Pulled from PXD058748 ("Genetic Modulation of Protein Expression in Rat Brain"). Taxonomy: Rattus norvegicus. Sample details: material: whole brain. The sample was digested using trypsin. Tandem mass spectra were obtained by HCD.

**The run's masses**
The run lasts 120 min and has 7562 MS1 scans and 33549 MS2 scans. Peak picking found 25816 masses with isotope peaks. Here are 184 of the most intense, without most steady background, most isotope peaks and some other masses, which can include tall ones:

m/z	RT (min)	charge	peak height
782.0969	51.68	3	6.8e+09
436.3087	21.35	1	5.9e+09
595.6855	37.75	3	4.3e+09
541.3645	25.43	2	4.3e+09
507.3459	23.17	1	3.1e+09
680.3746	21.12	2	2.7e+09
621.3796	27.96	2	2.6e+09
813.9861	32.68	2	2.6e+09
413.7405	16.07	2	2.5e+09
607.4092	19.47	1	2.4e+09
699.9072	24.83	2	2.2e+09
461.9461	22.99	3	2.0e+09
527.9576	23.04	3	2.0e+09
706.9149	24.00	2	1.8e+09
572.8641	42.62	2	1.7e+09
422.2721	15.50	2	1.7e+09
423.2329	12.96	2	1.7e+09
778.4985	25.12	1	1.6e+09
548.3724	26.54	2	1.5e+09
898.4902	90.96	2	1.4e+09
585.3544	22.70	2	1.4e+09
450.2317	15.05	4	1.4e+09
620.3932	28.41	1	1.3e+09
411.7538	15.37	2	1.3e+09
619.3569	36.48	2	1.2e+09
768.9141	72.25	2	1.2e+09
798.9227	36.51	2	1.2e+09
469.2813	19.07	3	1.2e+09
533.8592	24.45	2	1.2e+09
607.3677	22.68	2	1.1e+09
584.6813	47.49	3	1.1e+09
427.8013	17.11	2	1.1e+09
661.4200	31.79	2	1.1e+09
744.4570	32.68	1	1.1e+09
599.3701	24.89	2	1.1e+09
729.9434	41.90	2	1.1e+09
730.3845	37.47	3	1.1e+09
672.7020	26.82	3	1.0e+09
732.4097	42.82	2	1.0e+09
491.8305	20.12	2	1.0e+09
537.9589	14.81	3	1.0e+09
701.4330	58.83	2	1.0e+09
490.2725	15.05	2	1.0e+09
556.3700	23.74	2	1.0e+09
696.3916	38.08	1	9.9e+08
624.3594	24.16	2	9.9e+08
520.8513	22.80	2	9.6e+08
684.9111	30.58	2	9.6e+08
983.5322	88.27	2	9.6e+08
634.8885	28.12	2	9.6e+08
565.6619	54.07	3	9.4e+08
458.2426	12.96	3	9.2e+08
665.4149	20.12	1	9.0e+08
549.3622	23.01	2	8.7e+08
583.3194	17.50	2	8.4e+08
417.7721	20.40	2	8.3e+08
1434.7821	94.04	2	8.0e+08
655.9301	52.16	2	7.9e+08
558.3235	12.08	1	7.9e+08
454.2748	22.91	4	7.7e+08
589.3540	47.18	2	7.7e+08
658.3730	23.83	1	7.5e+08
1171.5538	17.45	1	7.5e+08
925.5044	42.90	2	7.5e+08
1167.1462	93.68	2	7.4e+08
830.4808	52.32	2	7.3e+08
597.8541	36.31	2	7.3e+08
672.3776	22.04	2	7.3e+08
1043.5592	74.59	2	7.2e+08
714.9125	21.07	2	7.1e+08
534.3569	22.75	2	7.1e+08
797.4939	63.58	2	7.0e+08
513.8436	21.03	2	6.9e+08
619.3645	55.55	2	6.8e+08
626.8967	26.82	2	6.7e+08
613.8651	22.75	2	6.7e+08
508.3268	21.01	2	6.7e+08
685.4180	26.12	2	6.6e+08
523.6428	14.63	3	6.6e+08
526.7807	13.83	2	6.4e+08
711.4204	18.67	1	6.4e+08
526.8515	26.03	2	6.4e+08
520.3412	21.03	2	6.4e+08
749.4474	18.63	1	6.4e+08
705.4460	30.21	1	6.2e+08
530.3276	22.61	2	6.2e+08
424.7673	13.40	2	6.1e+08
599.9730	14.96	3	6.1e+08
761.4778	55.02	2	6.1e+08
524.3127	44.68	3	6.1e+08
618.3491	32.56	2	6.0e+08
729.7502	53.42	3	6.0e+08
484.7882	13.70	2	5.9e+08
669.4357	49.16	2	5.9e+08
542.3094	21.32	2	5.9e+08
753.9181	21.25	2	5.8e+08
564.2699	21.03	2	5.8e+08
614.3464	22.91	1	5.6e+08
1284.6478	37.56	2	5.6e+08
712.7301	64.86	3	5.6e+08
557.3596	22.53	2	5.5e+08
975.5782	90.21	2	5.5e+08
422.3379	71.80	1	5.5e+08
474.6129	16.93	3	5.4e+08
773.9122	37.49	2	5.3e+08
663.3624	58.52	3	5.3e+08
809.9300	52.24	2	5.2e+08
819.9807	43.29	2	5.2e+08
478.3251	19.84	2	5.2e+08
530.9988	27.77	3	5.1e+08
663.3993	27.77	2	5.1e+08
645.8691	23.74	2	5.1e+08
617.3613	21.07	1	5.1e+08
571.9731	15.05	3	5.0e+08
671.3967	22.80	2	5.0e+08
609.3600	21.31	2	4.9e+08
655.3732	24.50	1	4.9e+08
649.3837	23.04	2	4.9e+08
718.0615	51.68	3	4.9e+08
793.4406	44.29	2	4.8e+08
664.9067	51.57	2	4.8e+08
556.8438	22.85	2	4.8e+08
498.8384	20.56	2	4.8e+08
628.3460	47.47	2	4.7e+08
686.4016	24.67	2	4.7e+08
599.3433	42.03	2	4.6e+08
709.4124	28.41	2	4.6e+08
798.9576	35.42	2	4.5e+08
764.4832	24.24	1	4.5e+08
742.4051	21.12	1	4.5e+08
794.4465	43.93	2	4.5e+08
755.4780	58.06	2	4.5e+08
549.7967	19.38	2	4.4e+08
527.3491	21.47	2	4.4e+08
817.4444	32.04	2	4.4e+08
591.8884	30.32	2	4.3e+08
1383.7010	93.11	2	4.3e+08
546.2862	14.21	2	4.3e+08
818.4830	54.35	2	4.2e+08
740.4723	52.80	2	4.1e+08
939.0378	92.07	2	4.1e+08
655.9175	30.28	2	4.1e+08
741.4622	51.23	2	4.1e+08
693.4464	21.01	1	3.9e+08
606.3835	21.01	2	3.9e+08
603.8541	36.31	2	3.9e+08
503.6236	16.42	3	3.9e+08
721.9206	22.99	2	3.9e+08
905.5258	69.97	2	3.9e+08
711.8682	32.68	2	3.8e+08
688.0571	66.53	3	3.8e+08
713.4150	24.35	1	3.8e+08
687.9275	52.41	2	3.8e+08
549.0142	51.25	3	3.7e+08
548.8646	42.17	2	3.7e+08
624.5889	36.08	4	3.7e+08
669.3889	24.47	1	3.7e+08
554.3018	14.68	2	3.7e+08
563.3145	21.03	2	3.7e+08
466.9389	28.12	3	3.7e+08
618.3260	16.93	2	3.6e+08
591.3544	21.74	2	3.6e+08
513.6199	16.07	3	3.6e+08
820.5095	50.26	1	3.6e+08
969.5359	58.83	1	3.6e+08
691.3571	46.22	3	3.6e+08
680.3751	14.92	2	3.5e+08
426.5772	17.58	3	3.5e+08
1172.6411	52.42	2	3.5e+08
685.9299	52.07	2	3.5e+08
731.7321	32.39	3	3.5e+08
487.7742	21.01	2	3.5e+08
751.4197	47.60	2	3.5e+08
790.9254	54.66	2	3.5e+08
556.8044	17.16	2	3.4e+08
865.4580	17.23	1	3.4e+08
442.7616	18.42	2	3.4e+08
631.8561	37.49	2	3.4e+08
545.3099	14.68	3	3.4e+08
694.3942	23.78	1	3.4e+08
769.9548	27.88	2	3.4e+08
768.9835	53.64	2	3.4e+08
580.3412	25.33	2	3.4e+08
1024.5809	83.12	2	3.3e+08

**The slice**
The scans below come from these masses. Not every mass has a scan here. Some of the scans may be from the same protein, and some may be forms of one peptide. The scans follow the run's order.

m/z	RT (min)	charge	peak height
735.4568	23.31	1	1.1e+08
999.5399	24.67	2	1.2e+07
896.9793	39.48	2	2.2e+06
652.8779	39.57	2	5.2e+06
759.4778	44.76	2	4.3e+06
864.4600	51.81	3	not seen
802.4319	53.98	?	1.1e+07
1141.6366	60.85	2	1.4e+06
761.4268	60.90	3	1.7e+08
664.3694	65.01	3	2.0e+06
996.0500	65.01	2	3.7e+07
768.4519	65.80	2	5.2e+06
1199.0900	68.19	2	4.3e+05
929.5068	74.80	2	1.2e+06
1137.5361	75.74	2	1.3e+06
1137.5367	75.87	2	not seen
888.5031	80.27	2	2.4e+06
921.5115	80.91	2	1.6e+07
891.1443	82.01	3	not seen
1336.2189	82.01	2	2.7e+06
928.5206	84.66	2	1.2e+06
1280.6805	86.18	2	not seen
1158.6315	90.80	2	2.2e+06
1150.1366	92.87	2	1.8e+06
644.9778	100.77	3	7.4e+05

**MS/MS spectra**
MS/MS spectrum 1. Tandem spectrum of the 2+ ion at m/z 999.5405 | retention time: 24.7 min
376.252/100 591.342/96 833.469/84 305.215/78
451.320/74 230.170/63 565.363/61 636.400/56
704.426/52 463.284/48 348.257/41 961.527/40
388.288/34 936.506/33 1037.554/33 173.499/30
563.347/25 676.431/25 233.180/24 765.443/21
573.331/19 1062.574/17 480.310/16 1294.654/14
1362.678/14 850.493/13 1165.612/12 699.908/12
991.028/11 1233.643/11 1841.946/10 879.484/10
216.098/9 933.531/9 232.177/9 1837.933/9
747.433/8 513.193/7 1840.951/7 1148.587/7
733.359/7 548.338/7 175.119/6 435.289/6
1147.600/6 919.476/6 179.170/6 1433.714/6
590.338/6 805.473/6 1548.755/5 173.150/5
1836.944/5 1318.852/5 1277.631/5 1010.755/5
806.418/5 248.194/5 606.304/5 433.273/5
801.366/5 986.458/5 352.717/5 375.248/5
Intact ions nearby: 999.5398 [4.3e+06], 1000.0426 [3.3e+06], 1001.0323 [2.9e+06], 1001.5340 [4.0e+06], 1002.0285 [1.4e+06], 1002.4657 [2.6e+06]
Proposed sequence: (tmtpro)-ASQLEQTGNEANK(tmtpro)
Assignment confidence: 0.99
From: Spectrin repeat containing nuclear envelope protein 1 (Syne1, A0ABK0LEP2)
Identified fragments: 216.098 [internal SQ]; 305.215 [whole tag]; 348.257 [a1]; 376.252 [b1]; 435.289 [a2]; 451.320 [y1]; 463.284 [b2]; 548.338 [y2-NH3]; 563.347 [a3]; 565.363 [y2]; 573.331 [b3-H2O]; 591.342 [b3]; 636.400 [y3]; 676.431 [a4]; 704.426 [b4]; 747.433 [y4-H2O]; 765.443 [y4]; 805.473 [a5]; 833.469 [b5]; 879.484 [y5]; 919.476 [y6-NH3]; 933.531 [a6]; 936.506 [y6]; 961.527 [b6]; 991.028 [precursor-NH3²⁺]; 1037.554 [y7]; 1062.574 [b7]; 1147.600 [y8-H2O]; 1148.587 [y8-NH3]; 1165.612 [y8]; 1233.643 [b9]; 1277.631 [y9-NH3]; 1294.654 [y9]; 1362.678 [b10]; 1433.714 [b11]

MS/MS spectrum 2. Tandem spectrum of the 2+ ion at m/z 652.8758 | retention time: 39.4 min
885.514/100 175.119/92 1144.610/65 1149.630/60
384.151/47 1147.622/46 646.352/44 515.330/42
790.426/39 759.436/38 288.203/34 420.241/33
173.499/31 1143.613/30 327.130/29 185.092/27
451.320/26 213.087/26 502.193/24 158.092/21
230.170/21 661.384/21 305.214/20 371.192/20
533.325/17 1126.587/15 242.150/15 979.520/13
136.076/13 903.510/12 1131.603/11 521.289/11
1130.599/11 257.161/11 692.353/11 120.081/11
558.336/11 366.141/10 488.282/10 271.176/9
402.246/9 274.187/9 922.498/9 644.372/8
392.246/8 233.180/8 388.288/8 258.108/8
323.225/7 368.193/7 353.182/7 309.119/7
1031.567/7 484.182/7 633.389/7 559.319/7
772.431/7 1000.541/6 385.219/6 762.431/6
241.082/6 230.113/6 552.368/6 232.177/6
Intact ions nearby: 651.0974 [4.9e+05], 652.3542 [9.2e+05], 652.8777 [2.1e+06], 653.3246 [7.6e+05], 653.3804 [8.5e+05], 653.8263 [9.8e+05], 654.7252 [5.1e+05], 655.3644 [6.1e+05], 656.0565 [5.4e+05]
Proposed sequence: (tmtpro)-DLQELQVR
Assignment confidence: 0.99
From: Spectrin repeat containing nuclear envelope protein 1 (Syne1, A0ABK0LEP2)
Identified fragments: 158.092 [y1-NH3]; 175.119 [y1]; 257.161 [y2-NH3]; 274.187 [y2]; 305.214 [whole tag]; 353.182 [internal LQE-H2O]; 371.192 [internal LQE]; 385.219 [y3-NH3]; 392.246 [a1]; 402.246 [y3]; 420.241 [b1]; 515.330 [y4]; 533.325 [b2]; 633.389 [a3]; 644.372 [y5]; 661.384 [b3]; 762.431 [a4]; 772.431 [y6]; 790.426 [b4]; 885.514 [y7]; 903.510 [b5]; 1031.567 [b6]

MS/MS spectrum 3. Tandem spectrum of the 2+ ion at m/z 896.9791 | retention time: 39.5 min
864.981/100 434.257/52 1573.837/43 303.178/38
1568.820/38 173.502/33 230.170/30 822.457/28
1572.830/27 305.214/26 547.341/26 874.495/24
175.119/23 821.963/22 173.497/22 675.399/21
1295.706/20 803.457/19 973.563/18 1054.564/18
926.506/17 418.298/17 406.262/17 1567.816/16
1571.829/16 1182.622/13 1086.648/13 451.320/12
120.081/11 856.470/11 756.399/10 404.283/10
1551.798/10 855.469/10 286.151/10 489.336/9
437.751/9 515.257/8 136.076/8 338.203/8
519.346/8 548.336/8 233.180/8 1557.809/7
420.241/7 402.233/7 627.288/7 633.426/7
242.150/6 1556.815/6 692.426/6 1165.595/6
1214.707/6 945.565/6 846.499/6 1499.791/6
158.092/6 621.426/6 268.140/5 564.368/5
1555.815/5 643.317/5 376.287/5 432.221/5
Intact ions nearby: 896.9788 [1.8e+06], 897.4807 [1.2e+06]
Proposed sequence: (tmtpro)-ELQQAVLQM(ox)EQR
Assignment confidence: 0.99
From: Nucleobindin-1 (Nucb1, Q63083)
Identified fragments: 158.092 [y1-NH3]; 175.119 [y1]; 286.151 [y2-NH3]; 303.178 [y2]; 305.214 [whole tag]; 406.262 [a1]; 432.221 [y3]; 434.257 [b1]; 515.257 [y4-CH4SO]; 519.346 [a2]; 547.341 [b2]; 643.317 [y5-CH4SO]; 675.399 [b3]; 756.399 [y6-CH4SO]; 803.457 [b4]; 846.499 [a5]; 855.469 [y7-CH4SO]; 856.470 [y7-CH4SO isotope]; 864.981 [precursor-CH4SO²⁺]; 874.495 [b5]; 926.506 [y8-CH4SO]; 945.565 [a6]; 973.563 [b6]; 1054.564 [y9-CH4SO]; 1086.648 [b7]; 1182.622 [y10-CH4SO]; 1214.707 [b8]; 1295.706 [y11-CH4SO]

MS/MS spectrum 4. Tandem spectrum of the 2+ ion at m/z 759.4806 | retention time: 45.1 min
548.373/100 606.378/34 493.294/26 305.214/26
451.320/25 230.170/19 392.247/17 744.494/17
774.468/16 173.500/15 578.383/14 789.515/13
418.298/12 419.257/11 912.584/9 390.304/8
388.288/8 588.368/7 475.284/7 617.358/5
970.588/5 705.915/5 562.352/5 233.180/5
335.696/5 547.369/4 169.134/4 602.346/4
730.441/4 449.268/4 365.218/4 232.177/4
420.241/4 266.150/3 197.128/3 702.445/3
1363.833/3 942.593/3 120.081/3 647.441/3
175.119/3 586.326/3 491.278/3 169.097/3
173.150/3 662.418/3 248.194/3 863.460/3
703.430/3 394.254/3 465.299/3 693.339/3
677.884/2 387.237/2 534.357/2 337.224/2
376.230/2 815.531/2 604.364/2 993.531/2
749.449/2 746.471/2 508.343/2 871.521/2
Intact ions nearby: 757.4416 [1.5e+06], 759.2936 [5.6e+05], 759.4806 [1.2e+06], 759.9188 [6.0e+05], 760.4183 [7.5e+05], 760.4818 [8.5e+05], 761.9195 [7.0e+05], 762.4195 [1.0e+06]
Proposed sequence: (tmtpro)-STLPAPVPK(tmtpro)
Assignment confidence: 0.99
From: Bromodomain PHD finger transcription factor (Bptf, A0A8I5ZVH2)
Identified fragments: 169.097 [internal PA]; 169.134 [internal PV-CO]; 197.128 [internal PV]; 266.150 [internal PAP]; 305.214 [whole tag]; 365.218 [internal PAPV]; 392.247 [b1]; 451.320 [y1]; 465.299 [a2]; 475.284 [b2-H2O]; 493.294 [b2]; 548.373 [y2]; 578.383 [a3]; 588.368 [b3-H2O]; 606.378 [b3]; 647.441 [y3]; 703.430 [b4]; 744.494 [y4]; 746.471 [a5]; 774.468 [b5]; 815.531 [y5]; 871.521 [b6]; 912.584 [y6]; 942.593 [a7]; 970.588 [b7]

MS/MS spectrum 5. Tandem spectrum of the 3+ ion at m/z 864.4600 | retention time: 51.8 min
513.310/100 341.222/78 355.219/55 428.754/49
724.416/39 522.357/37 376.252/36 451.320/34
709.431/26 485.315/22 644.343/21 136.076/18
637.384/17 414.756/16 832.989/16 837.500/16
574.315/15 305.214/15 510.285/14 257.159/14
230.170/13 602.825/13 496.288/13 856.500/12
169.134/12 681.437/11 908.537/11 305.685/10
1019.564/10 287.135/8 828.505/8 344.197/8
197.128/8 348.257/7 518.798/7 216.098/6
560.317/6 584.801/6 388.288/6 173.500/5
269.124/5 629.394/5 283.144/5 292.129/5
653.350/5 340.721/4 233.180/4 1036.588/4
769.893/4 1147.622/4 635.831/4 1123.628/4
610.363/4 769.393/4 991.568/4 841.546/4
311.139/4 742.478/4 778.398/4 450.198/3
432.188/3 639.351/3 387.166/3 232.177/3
Proposed sequence: (tmtpro)-AHPVFYQGTYSQALSDAK(tmtpro)
Assignment confidence: 0.99
From: FAS-associated factor 2 (rCG_24095, A6KAX8)
Identified fragments: 136.076 [immonium Y]; 169.134 [internal PV-CO]; 197.128 [internal PV]; 216.098 [internal SQ]; 257.159 [b2²⁺]; 269.124 [internal QGT-H2O]; 283.144 [internal FY-CO]; 287.135 [internal QGT]; 292.129 [internal YQ]; 305.214 [whole tag]; 305.685 [b3²⁺]; 311.139 [internal FY]; 344.197 [internal PVF]; 348.257 [a1]; 355.219 [b4²⁺]; 376.252 [b1]; 428.754 [b5²⁺]; 450.198 [internal YQGT]; 451.320 [y1]; 485.315 [a2]; 510.285 [b6²⁺]; 513.310 [b2]; 518.798 [y7²⁺]; 522.357 [y2]; 574.315 [b7²⁺]; 602.825 [b8²⁺]; 610.363 [b3]; 637.384 [y3]; 644.343 [b9-H2O²⁺]; 653.350 [b9²⁺]; 681.437 [a4]; 709.431 [b4]; 724.416 [y4]; 769.393 [b11-H2O²⁺]; 769.893 [b11-H2O²⁺ isotope]; 778.398 [b11²⁺]; 828.505 [a5]; 837.500 [y5]; 856.500 [b5]; 908.537 [y6]; 991.568 [a6]; 1019.564 [b6]; 1036.588 [y7]; 1123.628 [y8]; 1147.622 [b7]

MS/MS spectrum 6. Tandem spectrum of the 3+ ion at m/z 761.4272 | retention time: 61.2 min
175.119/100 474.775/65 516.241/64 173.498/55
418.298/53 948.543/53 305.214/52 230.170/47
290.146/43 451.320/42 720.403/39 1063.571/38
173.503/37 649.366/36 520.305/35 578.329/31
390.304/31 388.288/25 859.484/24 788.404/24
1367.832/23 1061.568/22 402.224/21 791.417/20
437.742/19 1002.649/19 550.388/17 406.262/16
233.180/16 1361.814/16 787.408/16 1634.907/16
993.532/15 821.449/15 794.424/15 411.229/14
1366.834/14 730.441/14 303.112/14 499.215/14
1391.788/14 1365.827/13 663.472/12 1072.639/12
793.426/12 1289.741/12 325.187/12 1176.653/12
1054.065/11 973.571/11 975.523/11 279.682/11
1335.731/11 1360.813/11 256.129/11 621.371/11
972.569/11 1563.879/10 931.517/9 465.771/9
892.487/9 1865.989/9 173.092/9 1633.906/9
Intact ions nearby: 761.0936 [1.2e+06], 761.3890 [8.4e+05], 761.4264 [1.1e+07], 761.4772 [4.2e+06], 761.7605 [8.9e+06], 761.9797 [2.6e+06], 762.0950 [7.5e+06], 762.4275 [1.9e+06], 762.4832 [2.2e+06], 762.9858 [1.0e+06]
Proposed sequence: (tmtpro)-LC(cam)AATATILDK(tmtpro)PEDR
Assignment confidence: 0.99
From: D-dopachrome decarboxylase (Ddt, P80254)
Identified fragments: 173.092 [internal AT]; 175.119 [y1]; 290.146 [y2]; 303.112 [internal C(cam)AA]; 305.214 [whole tag]; 390.304 [a1]; 418.298 [b1]; 465.771 [y5-H2O²⁺]; 474.775 [y5²⁺]; 499.215 [y4-NH3]; 516.241 [y4]; 578.329 [b2]; 621.371 [a3]; 649.366 [b3]; 720.403 [b4]; 821.449 [b5]; 892.487 [b6]; 931.517 [y5-NH3]; 948.543 [y5]; 975.523 [b7-H2O]; 993.532 [b7]; 1063.571 [y6]; 1176.653 [y7]; 1289.741 [y8]; 1633.906 [y12]; 1634.907 [y12 isotope]

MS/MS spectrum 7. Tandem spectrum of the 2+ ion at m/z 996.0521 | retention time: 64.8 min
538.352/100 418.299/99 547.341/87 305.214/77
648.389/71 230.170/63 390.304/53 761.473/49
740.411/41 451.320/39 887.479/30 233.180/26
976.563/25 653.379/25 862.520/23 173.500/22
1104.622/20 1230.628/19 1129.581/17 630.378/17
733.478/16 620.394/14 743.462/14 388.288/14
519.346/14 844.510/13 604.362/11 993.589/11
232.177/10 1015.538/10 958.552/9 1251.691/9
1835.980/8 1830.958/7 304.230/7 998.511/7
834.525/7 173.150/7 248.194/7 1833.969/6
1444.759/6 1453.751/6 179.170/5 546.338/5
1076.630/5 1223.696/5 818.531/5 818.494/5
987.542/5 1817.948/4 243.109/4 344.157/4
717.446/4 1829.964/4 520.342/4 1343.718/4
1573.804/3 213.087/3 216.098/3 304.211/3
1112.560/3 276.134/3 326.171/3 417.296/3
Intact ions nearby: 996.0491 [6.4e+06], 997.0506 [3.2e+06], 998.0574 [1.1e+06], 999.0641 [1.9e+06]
Proposed sequence: (tmtpro)-LETLTNQFSDSK(tmtpro)
Assignment confidence: 0.99
From: ELKS/Rab6-interacting/CAST family member 1 (Erc1, Q811U3)
Identified fragments: 216.098 [internal TN]; 243.109 [internal NQ]; 276.134 [internal QF]; 305.214 [whole tag]; 344.157 [internal TNQ]; 390.304 [a1]; 418.299 [b1]; 451.320 [y1]; 519.346 [a2]; 520.342 [y2-H2O]; 538.352 [y2]; 547.341 [b2]; 620.394 [a3]; 630.378 [b3-H2O]; 648.389 [b3]; 653.379 [y3]; 733.478 [a4]; 740.411 [y4]; 743.462 [b4-H2O]; 761.473 [b4]; 834.525 [a5]; 844.510 [b5-H2O]; 862.520 [b5]; 887.479 [y5]; 958.552 [b6-H2O]; 976.563 [b6]; 987.542 [precursor-NH3²⁺]; 998.511 [y6-NH3]; 1015.538 [y6]; 1076.630 [a7]; 1104.622 [b7]; 1112.560 [y7-NH3]; 1129.581 [y7]; 1223.696 [a8]; 1230.628 [y8]; 1251.691 [b8]; 1343.718 [y9]; 1444.759 [y10]; 1453.751 [b10]; 1573.804 [y11]

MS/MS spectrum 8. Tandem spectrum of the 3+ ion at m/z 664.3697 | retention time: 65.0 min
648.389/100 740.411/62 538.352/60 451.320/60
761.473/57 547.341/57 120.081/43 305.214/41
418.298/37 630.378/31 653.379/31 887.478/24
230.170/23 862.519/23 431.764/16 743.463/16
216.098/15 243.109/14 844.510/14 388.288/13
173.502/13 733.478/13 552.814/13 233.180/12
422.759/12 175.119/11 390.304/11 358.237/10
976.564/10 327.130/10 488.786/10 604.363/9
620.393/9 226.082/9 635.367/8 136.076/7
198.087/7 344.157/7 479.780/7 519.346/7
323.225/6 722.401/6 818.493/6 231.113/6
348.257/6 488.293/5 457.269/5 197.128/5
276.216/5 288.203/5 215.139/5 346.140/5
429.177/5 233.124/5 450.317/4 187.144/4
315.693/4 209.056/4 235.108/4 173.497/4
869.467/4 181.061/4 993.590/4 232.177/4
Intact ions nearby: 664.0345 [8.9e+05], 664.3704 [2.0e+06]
The same neutral mass as scan 7, in a different charge state and at about the same time. Shared peaks include scan 7's b4, b5, b6, y1, y2, y3, y4 and y5.
Proposed sequence: (tmtpro)-LETLTNQFSDSK(tmtpro)
Assignment confidence: 0.99
From: ELKS/Rab6-interacting/CAST family member 1 (Erc1, Q811U3)
Identified fragments: 120.081 [immonium F]; 187.144 [internal TL-CO]; 197.128 [internal TL-H2O]; 198.087 [internal TN-H2O]; 215.139 [internal TL]; 216.098 [internal TN]; 235.108 [internal FS]; 243.109 [internal NQ]; 305.214 [whole tag]; 344.157 [internal TNQ]; 390.304 [a1]; 418.298 [b1]; 451.320 [y1]; 519.346 [a2]; 538.352 [y2]; 547.341 [b2]; 620.393 [a3]; 630.378 [b3-H2O]; 635.367 [y3-H2O]; 648.389 [b3]; 653.379 [y3]; 722.401 [y4-H2O]; 733.478 [a4]; 740.411 [y4]; 743.463 [b4-H2O]; 761.473 [b4]; 844.510 [b5-H2O]; 862.519 [b5]; 869.467 [y5-H2O]; 887.478 [y5]; 976.564 [b6]

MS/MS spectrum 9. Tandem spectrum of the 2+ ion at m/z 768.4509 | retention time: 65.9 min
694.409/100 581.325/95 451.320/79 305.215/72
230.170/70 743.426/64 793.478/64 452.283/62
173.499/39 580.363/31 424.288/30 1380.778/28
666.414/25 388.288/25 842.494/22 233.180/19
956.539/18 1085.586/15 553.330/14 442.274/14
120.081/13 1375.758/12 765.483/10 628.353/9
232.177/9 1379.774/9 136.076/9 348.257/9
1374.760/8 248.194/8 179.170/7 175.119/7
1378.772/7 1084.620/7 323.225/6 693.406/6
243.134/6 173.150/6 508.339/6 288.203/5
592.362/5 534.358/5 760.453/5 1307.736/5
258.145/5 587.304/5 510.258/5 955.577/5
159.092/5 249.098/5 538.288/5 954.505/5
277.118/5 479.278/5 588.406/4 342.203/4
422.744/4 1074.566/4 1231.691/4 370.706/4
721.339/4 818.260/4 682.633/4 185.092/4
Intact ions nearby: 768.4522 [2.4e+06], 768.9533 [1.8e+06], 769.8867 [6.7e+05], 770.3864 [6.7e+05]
Proposed sequence: (tmtpro)-FIDIYEK(tmtpro)
Assignment confidence: 0.25
From: Meiosis regulator and mRNA stability factor 1 (Marf1, Q8VIG2), if the peptide is right
Identified fragments: 120.081 [immonium F]; 136.076 [immonium Y]; 305.215 [whole tag]; 342.203 [internal IDI]; 424.288 [a1]; 451.320 [y1]; 452.283 [b1]; 580.363 [y2]; 743.426 [y3]; 765.483 [a4]; 793.478 [b4]; 954.505 [y5-NH3]; 956.539 [b5]; 1084.620 [y6]; 1085.586 [b6]

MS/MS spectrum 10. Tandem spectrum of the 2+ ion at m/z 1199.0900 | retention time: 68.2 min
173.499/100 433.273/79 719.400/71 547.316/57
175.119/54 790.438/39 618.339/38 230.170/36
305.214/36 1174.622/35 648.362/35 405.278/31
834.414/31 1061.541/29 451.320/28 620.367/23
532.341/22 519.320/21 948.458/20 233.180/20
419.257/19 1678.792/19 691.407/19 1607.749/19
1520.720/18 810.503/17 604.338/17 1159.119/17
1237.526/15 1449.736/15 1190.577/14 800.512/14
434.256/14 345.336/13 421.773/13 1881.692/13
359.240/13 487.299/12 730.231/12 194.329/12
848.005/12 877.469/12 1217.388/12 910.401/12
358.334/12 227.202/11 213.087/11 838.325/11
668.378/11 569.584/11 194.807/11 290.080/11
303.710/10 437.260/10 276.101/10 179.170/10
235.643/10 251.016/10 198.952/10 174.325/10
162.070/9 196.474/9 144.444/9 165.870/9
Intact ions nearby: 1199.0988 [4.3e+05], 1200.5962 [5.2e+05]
Proposed sequence: (tmtpro)-QNTAASGC(cam)ELLNSEMQALR
Assignment confidence: 0.99
From: Spectrin repeat containing nuclear envelope protein 1 (Syne1, A0ABK0LEP2)
Identified fragments: 175.119 [y1]; 290.080 [internal C(cam)E]; 305.214 [whole tag]; 359.240 [y3]; 405.278 [a1]; 433.273 [b1]; 487.299 [y4]; 519.320 [a2]; 547.316 [b2]; 618.339 [y5]; 620.367 [a3]; 648.362 [b3]; 691.407 [a4]; 719.400 [b4]; 790.438 [b5]; 834.414 [y7]; 877.469 [b6]; 948.458 [y8]; 1061.541 [y9]; 1174.622 [y10]; 1190.577 [precursor-NH3²⁺]; 1449.736 [b11]; 1520.720 [y13]; 1607.749 [y14]; 1678.792 [y15]

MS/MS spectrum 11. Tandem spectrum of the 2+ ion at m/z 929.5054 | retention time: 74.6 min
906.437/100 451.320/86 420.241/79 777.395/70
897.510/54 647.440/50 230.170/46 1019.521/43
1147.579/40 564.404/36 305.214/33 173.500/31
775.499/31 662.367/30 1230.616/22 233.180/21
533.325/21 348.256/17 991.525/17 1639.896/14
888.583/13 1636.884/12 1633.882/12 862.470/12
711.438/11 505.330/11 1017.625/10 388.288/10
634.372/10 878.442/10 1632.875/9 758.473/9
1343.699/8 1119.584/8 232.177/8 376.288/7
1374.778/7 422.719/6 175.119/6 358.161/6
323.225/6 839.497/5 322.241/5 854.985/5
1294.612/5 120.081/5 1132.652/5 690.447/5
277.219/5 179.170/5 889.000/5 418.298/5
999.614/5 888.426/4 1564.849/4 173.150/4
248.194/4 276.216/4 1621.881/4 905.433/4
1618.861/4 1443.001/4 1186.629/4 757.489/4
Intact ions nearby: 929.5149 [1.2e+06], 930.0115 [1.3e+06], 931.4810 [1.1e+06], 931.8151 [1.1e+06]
Proposed sequence: (tmtpro)-DLEDEIQM(ox)LK(tmtpro)
Assignment confidence: 0.99
From: ERC protein 2 (Erc2, Q8K3M6)
Identified fragments: 305.214 [whole tag]; 358.161 [internal LED]; 420.241 [b1]; 451.320 [y1]; 505.330 [a2]; 533.325 [b2]; 564.404 [y2]; 634.372 [a3]; 647.440 [y3-CH4SO]; 662.367 [b3]; 711.438 [y3]; 775.499 [y4-CH4SO]; 777.395 [b4]; 839.497 [y4]; 878.442 [a5]; 888.426 [b5-H2O]; 888.583 [y5-CH4SO]; 897.510 [precursor-CH4SO²⁺]; 906.437 [b5]; 991.525 [a6]; 1017.625 [y6-CH4SO]; 1019.521 [b6]; 1119.584 [a7]; 1132.652 [y7-CH4SO]; 1147.579 [b7]; 1230.616 [b8-CH4SO]; 1294.612 [b8]; 1343.699 [b9-CH4SO]; 1374.778 [y9-CH4SO]

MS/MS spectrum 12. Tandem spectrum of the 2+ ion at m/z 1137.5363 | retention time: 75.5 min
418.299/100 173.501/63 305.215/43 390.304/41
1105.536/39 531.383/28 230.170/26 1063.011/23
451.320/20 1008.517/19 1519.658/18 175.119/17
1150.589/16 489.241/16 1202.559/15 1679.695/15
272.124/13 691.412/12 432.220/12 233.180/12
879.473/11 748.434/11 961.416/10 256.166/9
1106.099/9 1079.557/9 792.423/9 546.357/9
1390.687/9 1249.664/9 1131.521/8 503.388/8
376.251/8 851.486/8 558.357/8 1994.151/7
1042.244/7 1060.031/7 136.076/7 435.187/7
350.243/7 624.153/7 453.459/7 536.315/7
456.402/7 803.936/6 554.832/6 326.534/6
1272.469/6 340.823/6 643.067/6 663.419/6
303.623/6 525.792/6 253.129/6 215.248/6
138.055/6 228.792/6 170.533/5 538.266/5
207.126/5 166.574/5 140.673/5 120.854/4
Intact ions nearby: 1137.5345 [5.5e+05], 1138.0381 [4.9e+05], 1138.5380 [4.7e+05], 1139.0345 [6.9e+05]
Proposed sequence: (tmtpro)-LLC(cam)GMEAAVQASC(cam)M(ox)QER
Assignment confidence: 0.99
From: Syntaphilin (Snph, B5DF41)
Identified fragments: 175.119 [y1]; 272.124 [internal EAA]; 305.215 [whole tag]; 390.304 [a1]; 418.299 [b1]; 432.220 [y3]; 503.388 [a2]; 531.383 [b2]; 663.419 [a3]; 691.412 [b3]; 748.434 [b4]; 851.486 [a5]; 879.473 [b5]; 961.416 [y8-CH4SO]; 1008.517 [b6]; 1079.557 [b7]; 1105.536 [precursor-CH4SO²⁺]; 1131.521 [y10-CH4SO]; 1150.589 [b8]; 1202.559 [y11-CH4SO]; 1249.664 [b9]; 1519.658 [y14-CH4SO]; 1679.695 [y15-CH4SO]

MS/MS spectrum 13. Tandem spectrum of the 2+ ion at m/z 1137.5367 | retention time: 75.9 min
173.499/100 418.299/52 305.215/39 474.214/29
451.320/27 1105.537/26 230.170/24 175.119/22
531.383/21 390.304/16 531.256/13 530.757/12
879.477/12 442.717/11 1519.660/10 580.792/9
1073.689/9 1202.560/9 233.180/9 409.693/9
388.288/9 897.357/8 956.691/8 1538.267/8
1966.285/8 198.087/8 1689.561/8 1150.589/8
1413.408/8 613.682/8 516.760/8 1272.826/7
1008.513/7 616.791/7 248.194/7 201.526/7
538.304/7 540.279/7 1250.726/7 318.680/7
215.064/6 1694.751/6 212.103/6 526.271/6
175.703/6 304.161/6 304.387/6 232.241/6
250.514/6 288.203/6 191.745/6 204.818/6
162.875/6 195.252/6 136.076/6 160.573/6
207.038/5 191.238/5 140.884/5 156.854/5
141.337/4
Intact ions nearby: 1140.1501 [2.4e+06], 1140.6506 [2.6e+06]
Same precursor as scan 12 and at about the same time. Shared peaks include that scan's b1, b2, b5, b6, b8 and y1.
Proposed sequence: (tmtpro)-LLC(cam)GMEAAVQASC(cam)M(ox)QER
Assignment confidence: 0.99
From: Syntaphilin (Snph, B5DF41)
Identified fragments: 175.119 [y1]; 304.161 [y2]; 305.215 [whole tag]; 390.304 [a1]; 418.299 [b1]; 531.383 [b2]; 879.477 [b5]; 897.357 [y7]; 1008.513 [b6]; 1105.537 [precursor-CH4SO²⁺]; 1150.589 [b8]; 1202.560 [y11-CH4SO]; 1519.660 [y14-CH4SO]

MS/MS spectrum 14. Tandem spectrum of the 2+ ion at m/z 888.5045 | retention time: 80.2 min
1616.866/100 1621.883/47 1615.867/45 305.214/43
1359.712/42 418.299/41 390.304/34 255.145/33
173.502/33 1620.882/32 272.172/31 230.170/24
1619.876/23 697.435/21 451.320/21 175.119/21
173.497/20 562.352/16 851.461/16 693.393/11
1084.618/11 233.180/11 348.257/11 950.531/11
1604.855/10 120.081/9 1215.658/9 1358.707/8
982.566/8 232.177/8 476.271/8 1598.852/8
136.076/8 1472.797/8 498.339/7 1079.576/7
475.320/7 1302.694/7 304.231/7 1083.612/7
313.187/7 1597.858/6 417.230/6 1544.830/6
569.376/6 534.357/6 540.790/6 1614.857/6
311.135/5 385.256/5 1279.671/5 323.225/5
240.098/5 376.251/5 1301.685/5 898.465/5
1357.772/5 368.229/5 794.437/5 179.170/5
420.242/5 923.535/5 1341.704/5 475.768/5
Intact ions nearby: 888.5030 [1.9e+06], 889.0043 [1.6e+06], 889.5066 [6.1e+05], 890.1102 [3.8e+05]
Proposed sequence: (tmtpro)-IGSMTGVEQALLPR
Assignment confidence: 0.99
From: Anion exchange protein 2 (Slc4a2, P23347)
Identified fragments: 175.119 [y1]; 255.145 [y2-NH3]; 272.172 [y2]; 305.214 [whole tag]; 313.187 [internal QAL]; 368.229 [y3-NH3]; 385.256 [y3]; 390.304 [a1]; 418.299 [b1]; 475.320 [b2]; 498.339 [y4]; 534.357 [a3]; 562.352 [b3]; 569.376 [y5]; 693.393 [b4]; 697.435 [y6]; 794.437 [b5]; 851.461 [b6]; 950.531 [b7]; 982.566 [y9]; 1079.576 [b8]; 1083.612 [y10]; 1301.685 [y12]; 1302.694 [y12 isotope]; 1358.707 [y13]

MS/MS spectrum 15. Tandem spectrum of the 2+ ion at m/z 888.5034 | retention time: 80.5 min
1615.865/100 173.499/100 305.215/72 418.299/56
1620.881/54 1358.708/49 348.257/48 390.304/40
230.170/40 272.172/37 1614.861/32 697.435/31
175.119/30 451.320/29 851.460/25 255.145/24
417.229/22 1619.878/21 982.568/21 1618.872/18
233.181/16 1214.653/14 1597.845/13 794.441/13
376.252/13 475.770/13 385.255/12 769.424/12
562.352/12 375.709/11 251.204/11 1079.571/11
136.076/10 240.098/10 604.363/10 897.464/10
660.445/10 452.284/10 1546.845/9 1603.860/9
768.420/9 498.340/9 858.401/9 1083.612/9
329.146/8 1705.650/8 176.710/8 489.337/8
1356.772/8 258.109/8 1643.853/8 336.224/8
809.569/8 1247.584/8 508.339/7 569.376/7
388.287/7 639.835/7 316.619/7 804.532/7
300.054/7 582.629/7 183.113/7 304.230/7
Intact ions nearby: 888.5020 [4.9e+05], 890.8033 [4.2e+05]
The same precursor as scan 14 and at about the same time. Recurring here: that scan's y2, y3, y4, y5, y6, y9, y10 and y13.
Proposed sequence: (tmtpro)-IGSMTGVEQALLPR
Assignment confidence: 0.99
From: Anion exchange protein 2 (Slc4a2, P23347)
Identified fragments: 175.119 [y1]; 255.145 [y2-NH3]; 272.172 [y2]; 305.215 [whole tag]; 329.146 [internal EQA]; 385.255 [y3]; 390.304 [a1]; 418.299 [b1]; 498.340 [y4]; 562.352 [b3]; 569.376 [y5]; 697.435 [y6]; 794.441 [b5]; 851.460 [b6]; 982.568 [y9]; 1079.571 [b8]; 1083.612 [y10]; 1214.653 [y11]; 1358.708 [y13]

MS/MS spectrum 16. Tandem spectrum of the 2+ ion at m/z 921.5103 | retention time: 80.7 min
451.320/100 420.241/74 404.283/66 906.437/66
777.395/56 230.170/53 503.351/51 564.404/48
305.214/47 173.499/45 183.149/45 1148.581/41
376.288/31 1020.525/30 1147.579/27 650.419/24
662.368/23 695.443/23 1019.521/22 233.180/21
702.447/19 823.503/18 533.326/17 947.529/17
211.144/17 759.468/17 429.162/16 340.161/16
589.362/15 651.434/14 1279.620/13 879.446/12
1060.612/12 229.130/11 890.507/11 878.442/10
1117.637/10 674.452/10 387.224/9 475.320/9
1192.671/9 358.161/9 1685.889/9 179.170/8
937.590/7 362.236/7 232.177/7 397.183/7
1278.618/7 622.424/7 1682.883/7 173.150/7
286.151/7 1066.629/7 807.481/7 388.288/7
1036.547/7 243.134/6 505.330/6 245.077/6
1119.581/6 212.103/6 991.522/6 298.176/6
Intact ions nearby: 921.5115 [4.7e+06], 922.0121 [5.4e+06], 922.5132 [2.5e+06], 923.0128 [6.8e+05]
Relative to scan 11, the neutral mass is about 15.99 Da lighter. The peaks in common include scan 11's b2, b3, b4, b5, b6, b7, y1 and y2. Moved by the same mass: scan 11's b8 to 1278.618, y3 to 695.443, y4 to 823.503.
Proposed sequence: (tmtpro)-DLEDEIQMLK(tmtpro)
Assignment confidence: 0.99
From: ERC protein 2 (Erc2, Q8K3M6)
Identified fragments: 305.214 [whole tag]; 358.161 [internal LED]; 420.241 [b1]; 451.320 [y1]; 505.330 [a2]; 533.326 [b2]; 564.404 [y2]; 662.368 [b3]; 695.443 [y3]; 777.395 [b4]; 823.503 [y4]; 878.442 [a5]; 906.437 [b5]; 991.522 [a6]; 1019.521 [b6]; 1119.581 [a7]; 1147.579 [b7]; 1278.618 [b8]

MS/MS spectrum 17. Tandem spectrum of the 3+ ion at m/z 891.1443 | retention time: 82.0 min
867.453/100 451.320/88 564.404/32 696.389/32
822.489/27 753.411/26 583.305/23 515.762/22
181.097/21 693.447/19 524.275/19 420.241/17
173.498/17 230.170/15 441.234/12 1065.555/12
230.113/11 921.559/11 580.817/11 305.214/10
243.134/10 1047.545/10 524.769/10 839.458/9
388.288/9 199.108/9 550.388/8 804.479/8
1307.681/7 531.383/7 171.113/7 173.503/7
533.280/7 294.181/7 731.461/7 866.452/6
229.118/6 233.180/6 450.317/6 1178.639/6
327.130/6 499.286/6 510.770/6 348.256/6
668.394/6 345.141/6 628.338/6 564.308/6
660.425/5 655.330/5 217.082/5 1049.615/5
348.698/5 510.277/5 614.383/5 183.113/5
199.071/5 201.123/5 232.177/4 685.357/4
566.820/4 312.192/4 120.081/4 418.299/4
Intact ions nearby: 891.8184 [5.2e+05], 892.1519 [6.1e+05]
Proposed sequence: (tmtpro)-DYLGNPTLEVDTQVEELK(tmtpro)
Assignment confidence: 0.99
From: Spectrin repeat containing nuclear envelope protein 1 (Syne1, A0ABK0LEP2)
Identified fragments: 171.113 [internal LG]; 181.097 [internal PT-H2O]; 199.071 [internal DT-H2O]; 199.108 [internal PT]; 201.123 [internal EV-CO]; 217.082 [internal DT]; 229.118 [internal EV]; 230.113 [internal TQ]; 243.134 [internal LE]; 294.181 [internal PTL-H2O]; 305.214 [whole tag]; 312.192 [internal PTL]; 327.130 [internal DTQ-H2O]; 345.141 [internal DTQ]; 420.241 [b1]; 441.234 [internal PTLE]; 451.320 [y1]; 564.404 [y2]; 583.305 [b2]; 655.330 [internal PTLEVD]; 668.394 [a3]; 693.447 [y3]; 696.389 [b3]; 753.411 [b4]; 804.479 [y4-H2O]; 822.489 [y4]; 839.458 [a5]; 867.453 [b5]; 921.559 [y5]; 1047.545 [b7-H2O]; 1049.615 [y6]; 1065.555 [b7]; 1178.639 [b8]; 1307.681 [b9]

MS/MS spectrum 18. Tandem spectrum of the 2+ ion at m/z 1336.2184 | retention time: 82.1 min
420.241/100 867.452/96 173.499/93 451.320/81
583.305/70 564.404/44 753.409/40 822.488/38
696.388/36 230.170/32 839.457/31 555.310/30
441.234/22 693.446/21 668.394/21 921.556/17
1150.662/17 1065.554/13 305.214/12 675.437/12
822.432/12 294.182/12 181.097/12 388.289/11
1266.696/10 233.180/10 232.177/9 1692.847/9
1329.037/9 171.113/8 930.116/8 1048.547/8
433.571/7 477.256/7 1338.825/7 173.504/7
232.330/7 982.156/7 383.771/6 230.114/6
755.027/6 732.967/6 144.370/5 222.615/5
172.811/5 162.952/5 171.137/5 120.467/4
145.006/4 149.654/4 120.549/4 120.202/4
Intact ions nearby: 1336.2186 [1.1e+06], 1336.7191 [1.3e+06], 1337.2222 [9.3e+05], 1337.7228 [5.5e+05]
The same neutral mass as scan 17, at another charge and at about the same time. Shared peaks include that scan's b4, b5, b7, y1, y2, y3, y4 and y5.
Proposed sequence: (tmtpro)-DYLGNPTLEVDTQVEELK(tmtpro)
Assignment confidence: 0.99
From: Spectrin repeat containing nuclear envelope protein 1 (Syne1, A0ABK0LEP2)
Identified fragments: 171.113 [internal LG]; 230.114 [internal TQ]; 305.214 [whole tag]; 420.241 [b1]; 441.234 [internal PTLE]; 451.320 [y1]; 555.310 [a2]; 564.404 [y2]; 583.305 [b2]; 668.394 [a3]; 675.437 [y3-H2O]; 693.446 [y3]; 696.388 [b3]; 753.409 [b4]; 822.488 [y4]; 839.457 [a5]; 867.452 [b5]; 921.556 [y5]; 1065.554 [b7]; 1150.662 [y7]

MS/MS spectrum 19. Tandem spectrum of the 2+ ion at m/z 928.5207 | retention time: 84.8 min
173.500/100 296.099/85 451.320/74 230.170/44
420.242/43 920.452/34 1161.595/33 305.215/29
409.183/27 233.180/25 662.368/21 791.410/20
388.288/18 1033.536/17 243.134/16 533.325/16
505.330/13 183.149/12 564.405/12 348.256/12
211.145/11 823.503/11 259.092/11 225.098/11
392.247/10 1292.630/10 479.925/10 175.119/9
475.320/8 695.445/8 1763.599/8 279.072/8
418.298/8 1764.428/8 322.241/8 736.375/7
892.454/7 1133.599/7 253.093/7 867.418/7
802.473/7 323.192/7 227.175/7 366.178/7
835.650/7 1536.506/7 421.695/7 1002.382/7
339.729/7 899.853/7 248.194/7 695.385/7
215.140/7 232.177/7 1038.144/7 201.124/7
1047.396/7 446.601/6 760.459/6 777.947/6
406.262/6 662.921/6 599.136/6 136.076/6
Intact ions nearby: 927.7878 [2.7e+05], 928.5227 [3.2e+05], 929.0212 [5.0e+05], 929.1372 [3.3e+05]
Proposed sequence: (tmtpro)-DLEEEIQMLK(tmtpro)
Assignment confidence: 0.99
From: ELKS/Rab6-interacting/CAST family member 1 (Erc1, Q811U3)
Identified fragments: 305.215 [whole tag]; 392.247 [a1]; 420.242 [b1]; 451.320 [y1]; 505.330 [a2]; 533.325 [b2]; 564.405 [y2]; 662.368 [b3]; 695.445 [y3]; 791.410 [b4]; 823.503 [y4]; 892.454 [a5]; 920.452 [b5]; 1033.536 [b6]; 1133.599 [a7]; 1161.595 [b7]; 1292.630 [b8]

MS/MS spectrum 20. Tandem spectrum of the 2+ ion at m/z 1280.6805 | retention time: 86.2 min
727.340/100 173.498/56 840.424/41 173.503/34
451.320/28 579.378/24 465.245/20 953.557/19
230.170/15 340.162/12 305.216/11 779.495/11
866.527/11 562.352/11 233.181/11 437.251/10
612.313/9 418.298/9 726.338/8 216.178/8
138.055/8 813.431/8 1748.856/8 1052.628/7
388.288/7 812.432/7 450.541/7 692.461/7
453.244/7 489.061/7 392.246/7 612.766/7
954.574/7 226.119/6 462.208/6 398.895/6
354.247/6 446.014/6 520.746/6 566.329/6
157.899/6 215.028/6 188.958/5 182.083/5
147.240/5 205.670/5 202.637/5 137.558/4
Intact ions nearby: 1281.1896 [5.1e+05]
Proposed sequence: (tmtpro)-C(cam)FDLPQNLSEVSSSLQK(tmtpro)
Assignment confidence: 0.99
From: Spectrin repeat containing nuclear envelope protein 1 (Syne1, A0ABK0LEP2)
Identified fragments: 226.119 [internal PQ]; 305.216 [whole tag]; 340.162 [internal PQN]; 437.251 [a1]; 451.320 [y1]; 453.244 [internal LPQN]; 465.245 [b1]; 562.352 [y2-NH3]; 579.378 [y2]; 612.313 [b2]; 692.461 [y3]; 727.340 [b3]; 779.495 [y4]; 812.432 [a4]; 840.424 [b4]; 866.527 [y5]; 953.557 [y6]; 1052.628 [y7]

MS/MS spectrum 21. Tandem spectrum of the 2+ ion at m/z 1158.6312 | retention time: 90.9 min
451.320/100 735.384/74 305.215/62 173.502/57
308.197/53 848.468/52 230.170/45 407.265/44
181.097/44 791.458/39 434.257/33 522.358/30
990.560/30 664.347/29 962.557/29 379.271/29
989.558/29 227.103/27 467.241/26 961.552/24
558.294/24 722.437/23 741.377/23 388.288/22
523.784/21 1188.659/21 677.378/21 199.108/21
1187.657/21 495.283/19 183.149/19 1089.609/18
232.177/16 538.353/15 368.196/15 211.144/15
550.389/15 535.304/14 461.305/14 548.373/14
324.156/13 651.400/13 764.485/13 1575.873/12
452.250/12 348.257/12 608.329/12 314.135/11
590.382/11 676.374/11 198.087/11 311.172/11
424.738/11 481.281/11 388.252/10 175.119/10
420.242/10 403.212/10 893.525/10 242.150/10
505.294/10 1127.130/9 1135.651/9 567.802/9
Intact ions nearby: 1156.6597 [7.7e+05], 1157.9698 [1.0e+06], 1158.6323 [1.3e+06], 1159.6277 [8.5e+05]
Proposed sequence: (tmtpro)-M(ox)TSTPETLLEEIEAK(tmtpro)
Assignment confidence: 0.90
From: UPF3B, regulator of nonsense mediated mRNA decay (Upf3b, A0A0U1RRP3)
Identified fragments: 305.215 [whole tag]; 451.320 [y1]; 452.250 [b1]; 522.358 [y2]; 651.400 [y3]; 677.378 [b4-CH4SO]; 741.377 [b4]; 764.485 [y4]; 893.525 [y5]; 1135.651 [y7]; 1575.873 [y11]

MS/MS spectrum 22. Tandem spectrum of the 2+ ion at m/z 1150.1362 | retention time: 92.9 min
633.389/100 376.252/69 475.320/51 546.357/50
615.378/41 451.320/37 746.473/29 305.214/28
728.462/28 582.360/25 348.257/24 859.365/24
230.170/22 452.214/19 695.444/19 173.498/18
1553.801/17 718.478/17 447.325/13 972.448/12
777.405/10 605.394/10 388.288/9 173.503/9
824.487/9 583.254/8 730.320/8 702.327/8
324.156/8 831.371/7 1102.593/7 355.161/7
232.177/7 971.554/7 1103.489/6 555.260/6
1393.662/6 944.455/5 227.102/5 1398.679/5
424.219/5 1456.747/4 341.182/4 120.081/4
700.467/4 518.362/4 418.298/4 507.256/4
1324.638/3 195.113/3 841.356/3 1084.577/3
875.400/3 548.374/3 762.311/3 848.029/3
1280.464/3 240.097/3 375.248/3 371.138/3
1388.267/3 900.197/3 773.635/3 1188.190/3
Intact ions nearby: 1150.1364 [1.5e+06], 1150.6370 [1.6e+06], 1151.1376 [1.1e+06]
Proposed sequence: (tmtpro)-AVASLPPEQMFELMK(tmtpro)
Assignment confidence: 0.99
From: Cleavage stimulation factor subunit 2 (Cstf2, A0A8J8XR33)
Identified fragments: 120.081 [immonium F]; 195.113 [internal PP]; 227.102 [internal PE]; 305.214 [whole tag]; 324.156 [internal PPE]; 348.257 [a1]; 355.161 [internal PEQ]; 376.252 [b1]; 447.325 [a2]; 451.320 [y1]; 452.214 [internal PPEQ]; 475.320 [b2]; 518.362 [a3]; 546.357 [b3]; 582.360 [y2]; 583.254 [internal PPEQM]; 605.394 [a4]; 615.378 [b4-H2O]; 633.389 [b4]; 695.444 [y3]; 718.478 [a5]; 728.462 [b5-H2O]; 730.320 [internal PPEQMF]; 746.473 [b5]; 762.311 [internal PEQMFE]; 777.405 [y10²⁺]; 824.487 [y4]; 971.554 [y5]; 1084.577 [y6-H2O]; 1102.593 [y6]; 1456.747 [y9]; 1553.801 [y10]

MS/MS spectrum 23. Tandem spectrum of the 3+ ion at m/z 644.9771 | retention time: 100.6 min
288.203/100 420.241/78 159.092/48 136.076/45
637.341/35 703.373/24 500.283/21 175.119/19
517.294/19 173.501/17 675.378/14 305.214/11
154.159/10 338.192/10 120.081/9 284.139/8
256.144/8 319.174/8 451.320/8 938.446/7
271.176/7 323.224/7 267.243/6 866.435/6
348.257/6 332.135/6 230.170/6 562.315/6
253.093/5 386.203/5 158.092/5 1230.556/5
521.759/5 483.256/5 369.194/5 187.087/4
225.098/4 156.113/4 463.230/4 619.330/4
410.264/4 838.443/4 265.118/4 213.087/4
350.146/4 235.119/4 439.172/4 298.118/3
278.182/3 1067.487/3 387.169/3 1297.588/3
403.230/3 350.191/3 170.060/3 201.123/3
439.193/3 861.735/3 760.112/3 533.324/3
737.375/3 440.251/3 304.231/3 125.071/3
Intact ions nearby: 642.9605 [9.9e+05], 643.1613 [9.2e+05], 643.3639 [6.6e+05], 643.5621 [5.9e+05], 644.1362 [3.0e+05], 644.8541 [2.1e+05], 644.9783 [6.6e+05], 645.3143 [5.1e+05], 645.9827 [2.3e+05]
Proposed sequence: (tmtpro)-DPWYEWDHPDLR
Assignment confidence: 0.99
From: NADH dehydrogenase [ubiquinone] 1 beta subcomplex subunit 8, mitochondrial (Ndufb8, B2RYS8)
Identified fragments: 136.076 [immonium Y]; 158.092 [y1-NH3]; 159.092 [immonium W]; 175.119 [y1]; 213.087 [internal PD]; 225.098 [internal DH-CO]; 235.119 [internal HP]; 253.093 [internal DH]; 256.144 [internal PW-CO]; 271.176 [y2-NH3]; 284.139 [internal PW]; 288.203 [y2]; 305.214 [whole tag]; 319.174 [y5²⁺]; 350.146 [internal DHP]; 386.203 [y3-NH3]; 403.230 [y3]; 420.241 [b1]; 439.172 [internal WDH]; 463.230 [internal HPDL]; 483.256 [y4-NH3]; 500.283 [y4]; 517.294 [b2]; 619.330 [y5-H2O]; 637.341 [y5]; 675.378 [a3]; 703.373 [b3]; 838.443 [a4]; 866.435 [b4]; 938.446 [y7]; 1067.487 [y8]; 1230.556 [y9]

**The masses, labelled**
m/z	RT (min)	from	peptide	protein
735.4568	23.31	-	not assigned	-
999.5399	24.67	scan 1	(tmtpro)-ASQLEQTGNEANK(tmtpro)	Syne1
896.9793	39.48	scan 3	(tmtpro)-ELQQAVLQM(ox)EQR	Nucb1
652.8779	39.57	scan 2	(tmtpro)-DLQELQVR	Syne1
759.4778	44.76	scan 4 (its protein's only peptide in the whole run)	(tmtpro)-STLPAPVPK(tmtpro)	Bptf (rests on one peptide)
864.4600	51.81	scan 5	(tmtpro)-AHPVFYQGTYSQALSDAK(tmtpro)	FAS-associated factor 2 (A6KAX8)
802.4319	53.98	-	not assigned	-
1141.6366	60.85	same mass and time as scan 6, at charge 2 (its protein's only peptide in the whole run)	(tmtpro)-LC(cam)AATATILDK(tmtpro)PEDR	Ddt (rests on one peptide)
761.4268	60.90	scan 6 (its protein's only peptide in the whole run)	(tmtpro)-LC(cam)AATATILDK(tmtpro)PEDR	Ddt (rests on one peptide)
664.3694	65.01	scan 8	(tmtpro)-LETLTNQFSDSK(tmtpro)	Erc1
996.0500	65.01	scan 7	(tmtpro)-LETLTNQFSDSK(tmtpro)	Erc1
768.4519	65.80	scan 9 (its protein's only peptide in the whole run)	(tmtpro)-FIDIYEK(tmtpro) (only a guess)	Marf1, if the peptide is right (rests on one peptide)
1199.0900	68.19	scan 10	(tmtpro)-QNTAASGC(cam)ELLNSEMQALR	Syne1
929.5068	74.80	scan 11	(tmtpro)-DLEDEIQM(ox)LK(tmtpro)	Erc2
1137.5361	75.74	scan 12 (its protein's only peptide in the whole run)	(tmtpro)-LLC(cam)GMEAAVQASC(cam)M(ox)QER	Snph (rests on one peptide)
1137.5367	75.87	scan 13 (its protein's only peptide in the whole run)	(tmtpro)-LLC(cam)GMEAAVQASC(cam)M(ox)QER	Snph (rests on one peptide)
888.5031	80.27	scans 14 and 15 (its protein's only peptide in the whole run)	(tmtpro)-IGSMTGVEQALLPR	Slc4a2 (rests on one peptide)
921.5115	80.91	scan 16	(tmtpro)-DLEDEIQMLK(tmtpro)	Erc2
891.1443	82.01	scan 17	(tmtpro)-DYLGNPTLEVDTQVEELK(tmtpro)	Syne1
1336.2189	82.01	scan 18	(tmtpro)-DYLGNPTLEVDTQVEELK(tmtpro)	Syne1
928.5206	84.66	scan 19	(tmtpro)-DLEEEIQMLK(tmtpro)	Erc1
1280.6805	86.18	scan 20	(tmtpro)-C(cam)FDLPQNLSEVSSSLQK(tmtpro)	Syne1
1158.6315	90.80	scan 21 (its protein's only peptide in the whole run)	(tmtpro)-M(ox)TSTPETLLEEIEAK(tmtpro)	Upf3b (rests on one peptide)
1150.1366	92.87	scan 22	(tmtpro)-AVASLPPEQMFELMK(tmtpro)	Cstf2
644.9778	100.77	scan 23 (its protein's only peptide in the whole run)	(tmtpro)-DPWYEWDHPDLR	Ndufb8 (rests on one peptide)

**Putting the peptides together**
- Scans 1, 2, 10, 17, 18 and 20: 5 peptides of Spectrin repeat containing nuclear envelope protein 1 (Syne1, A0ABK0LEP2). These scans cover residues 2897-2915, 3078-3094, 3522-3529, 5154-5166 and 5332-5349 of its 8820 residues.
- Scans 7, 8 and 19: 2 peptides of ELKS/Rab6-interacting/CAST family member 1 (Erc1, Q811U3). These scans cover residues 400-409 and 461-472 of its 948 residues.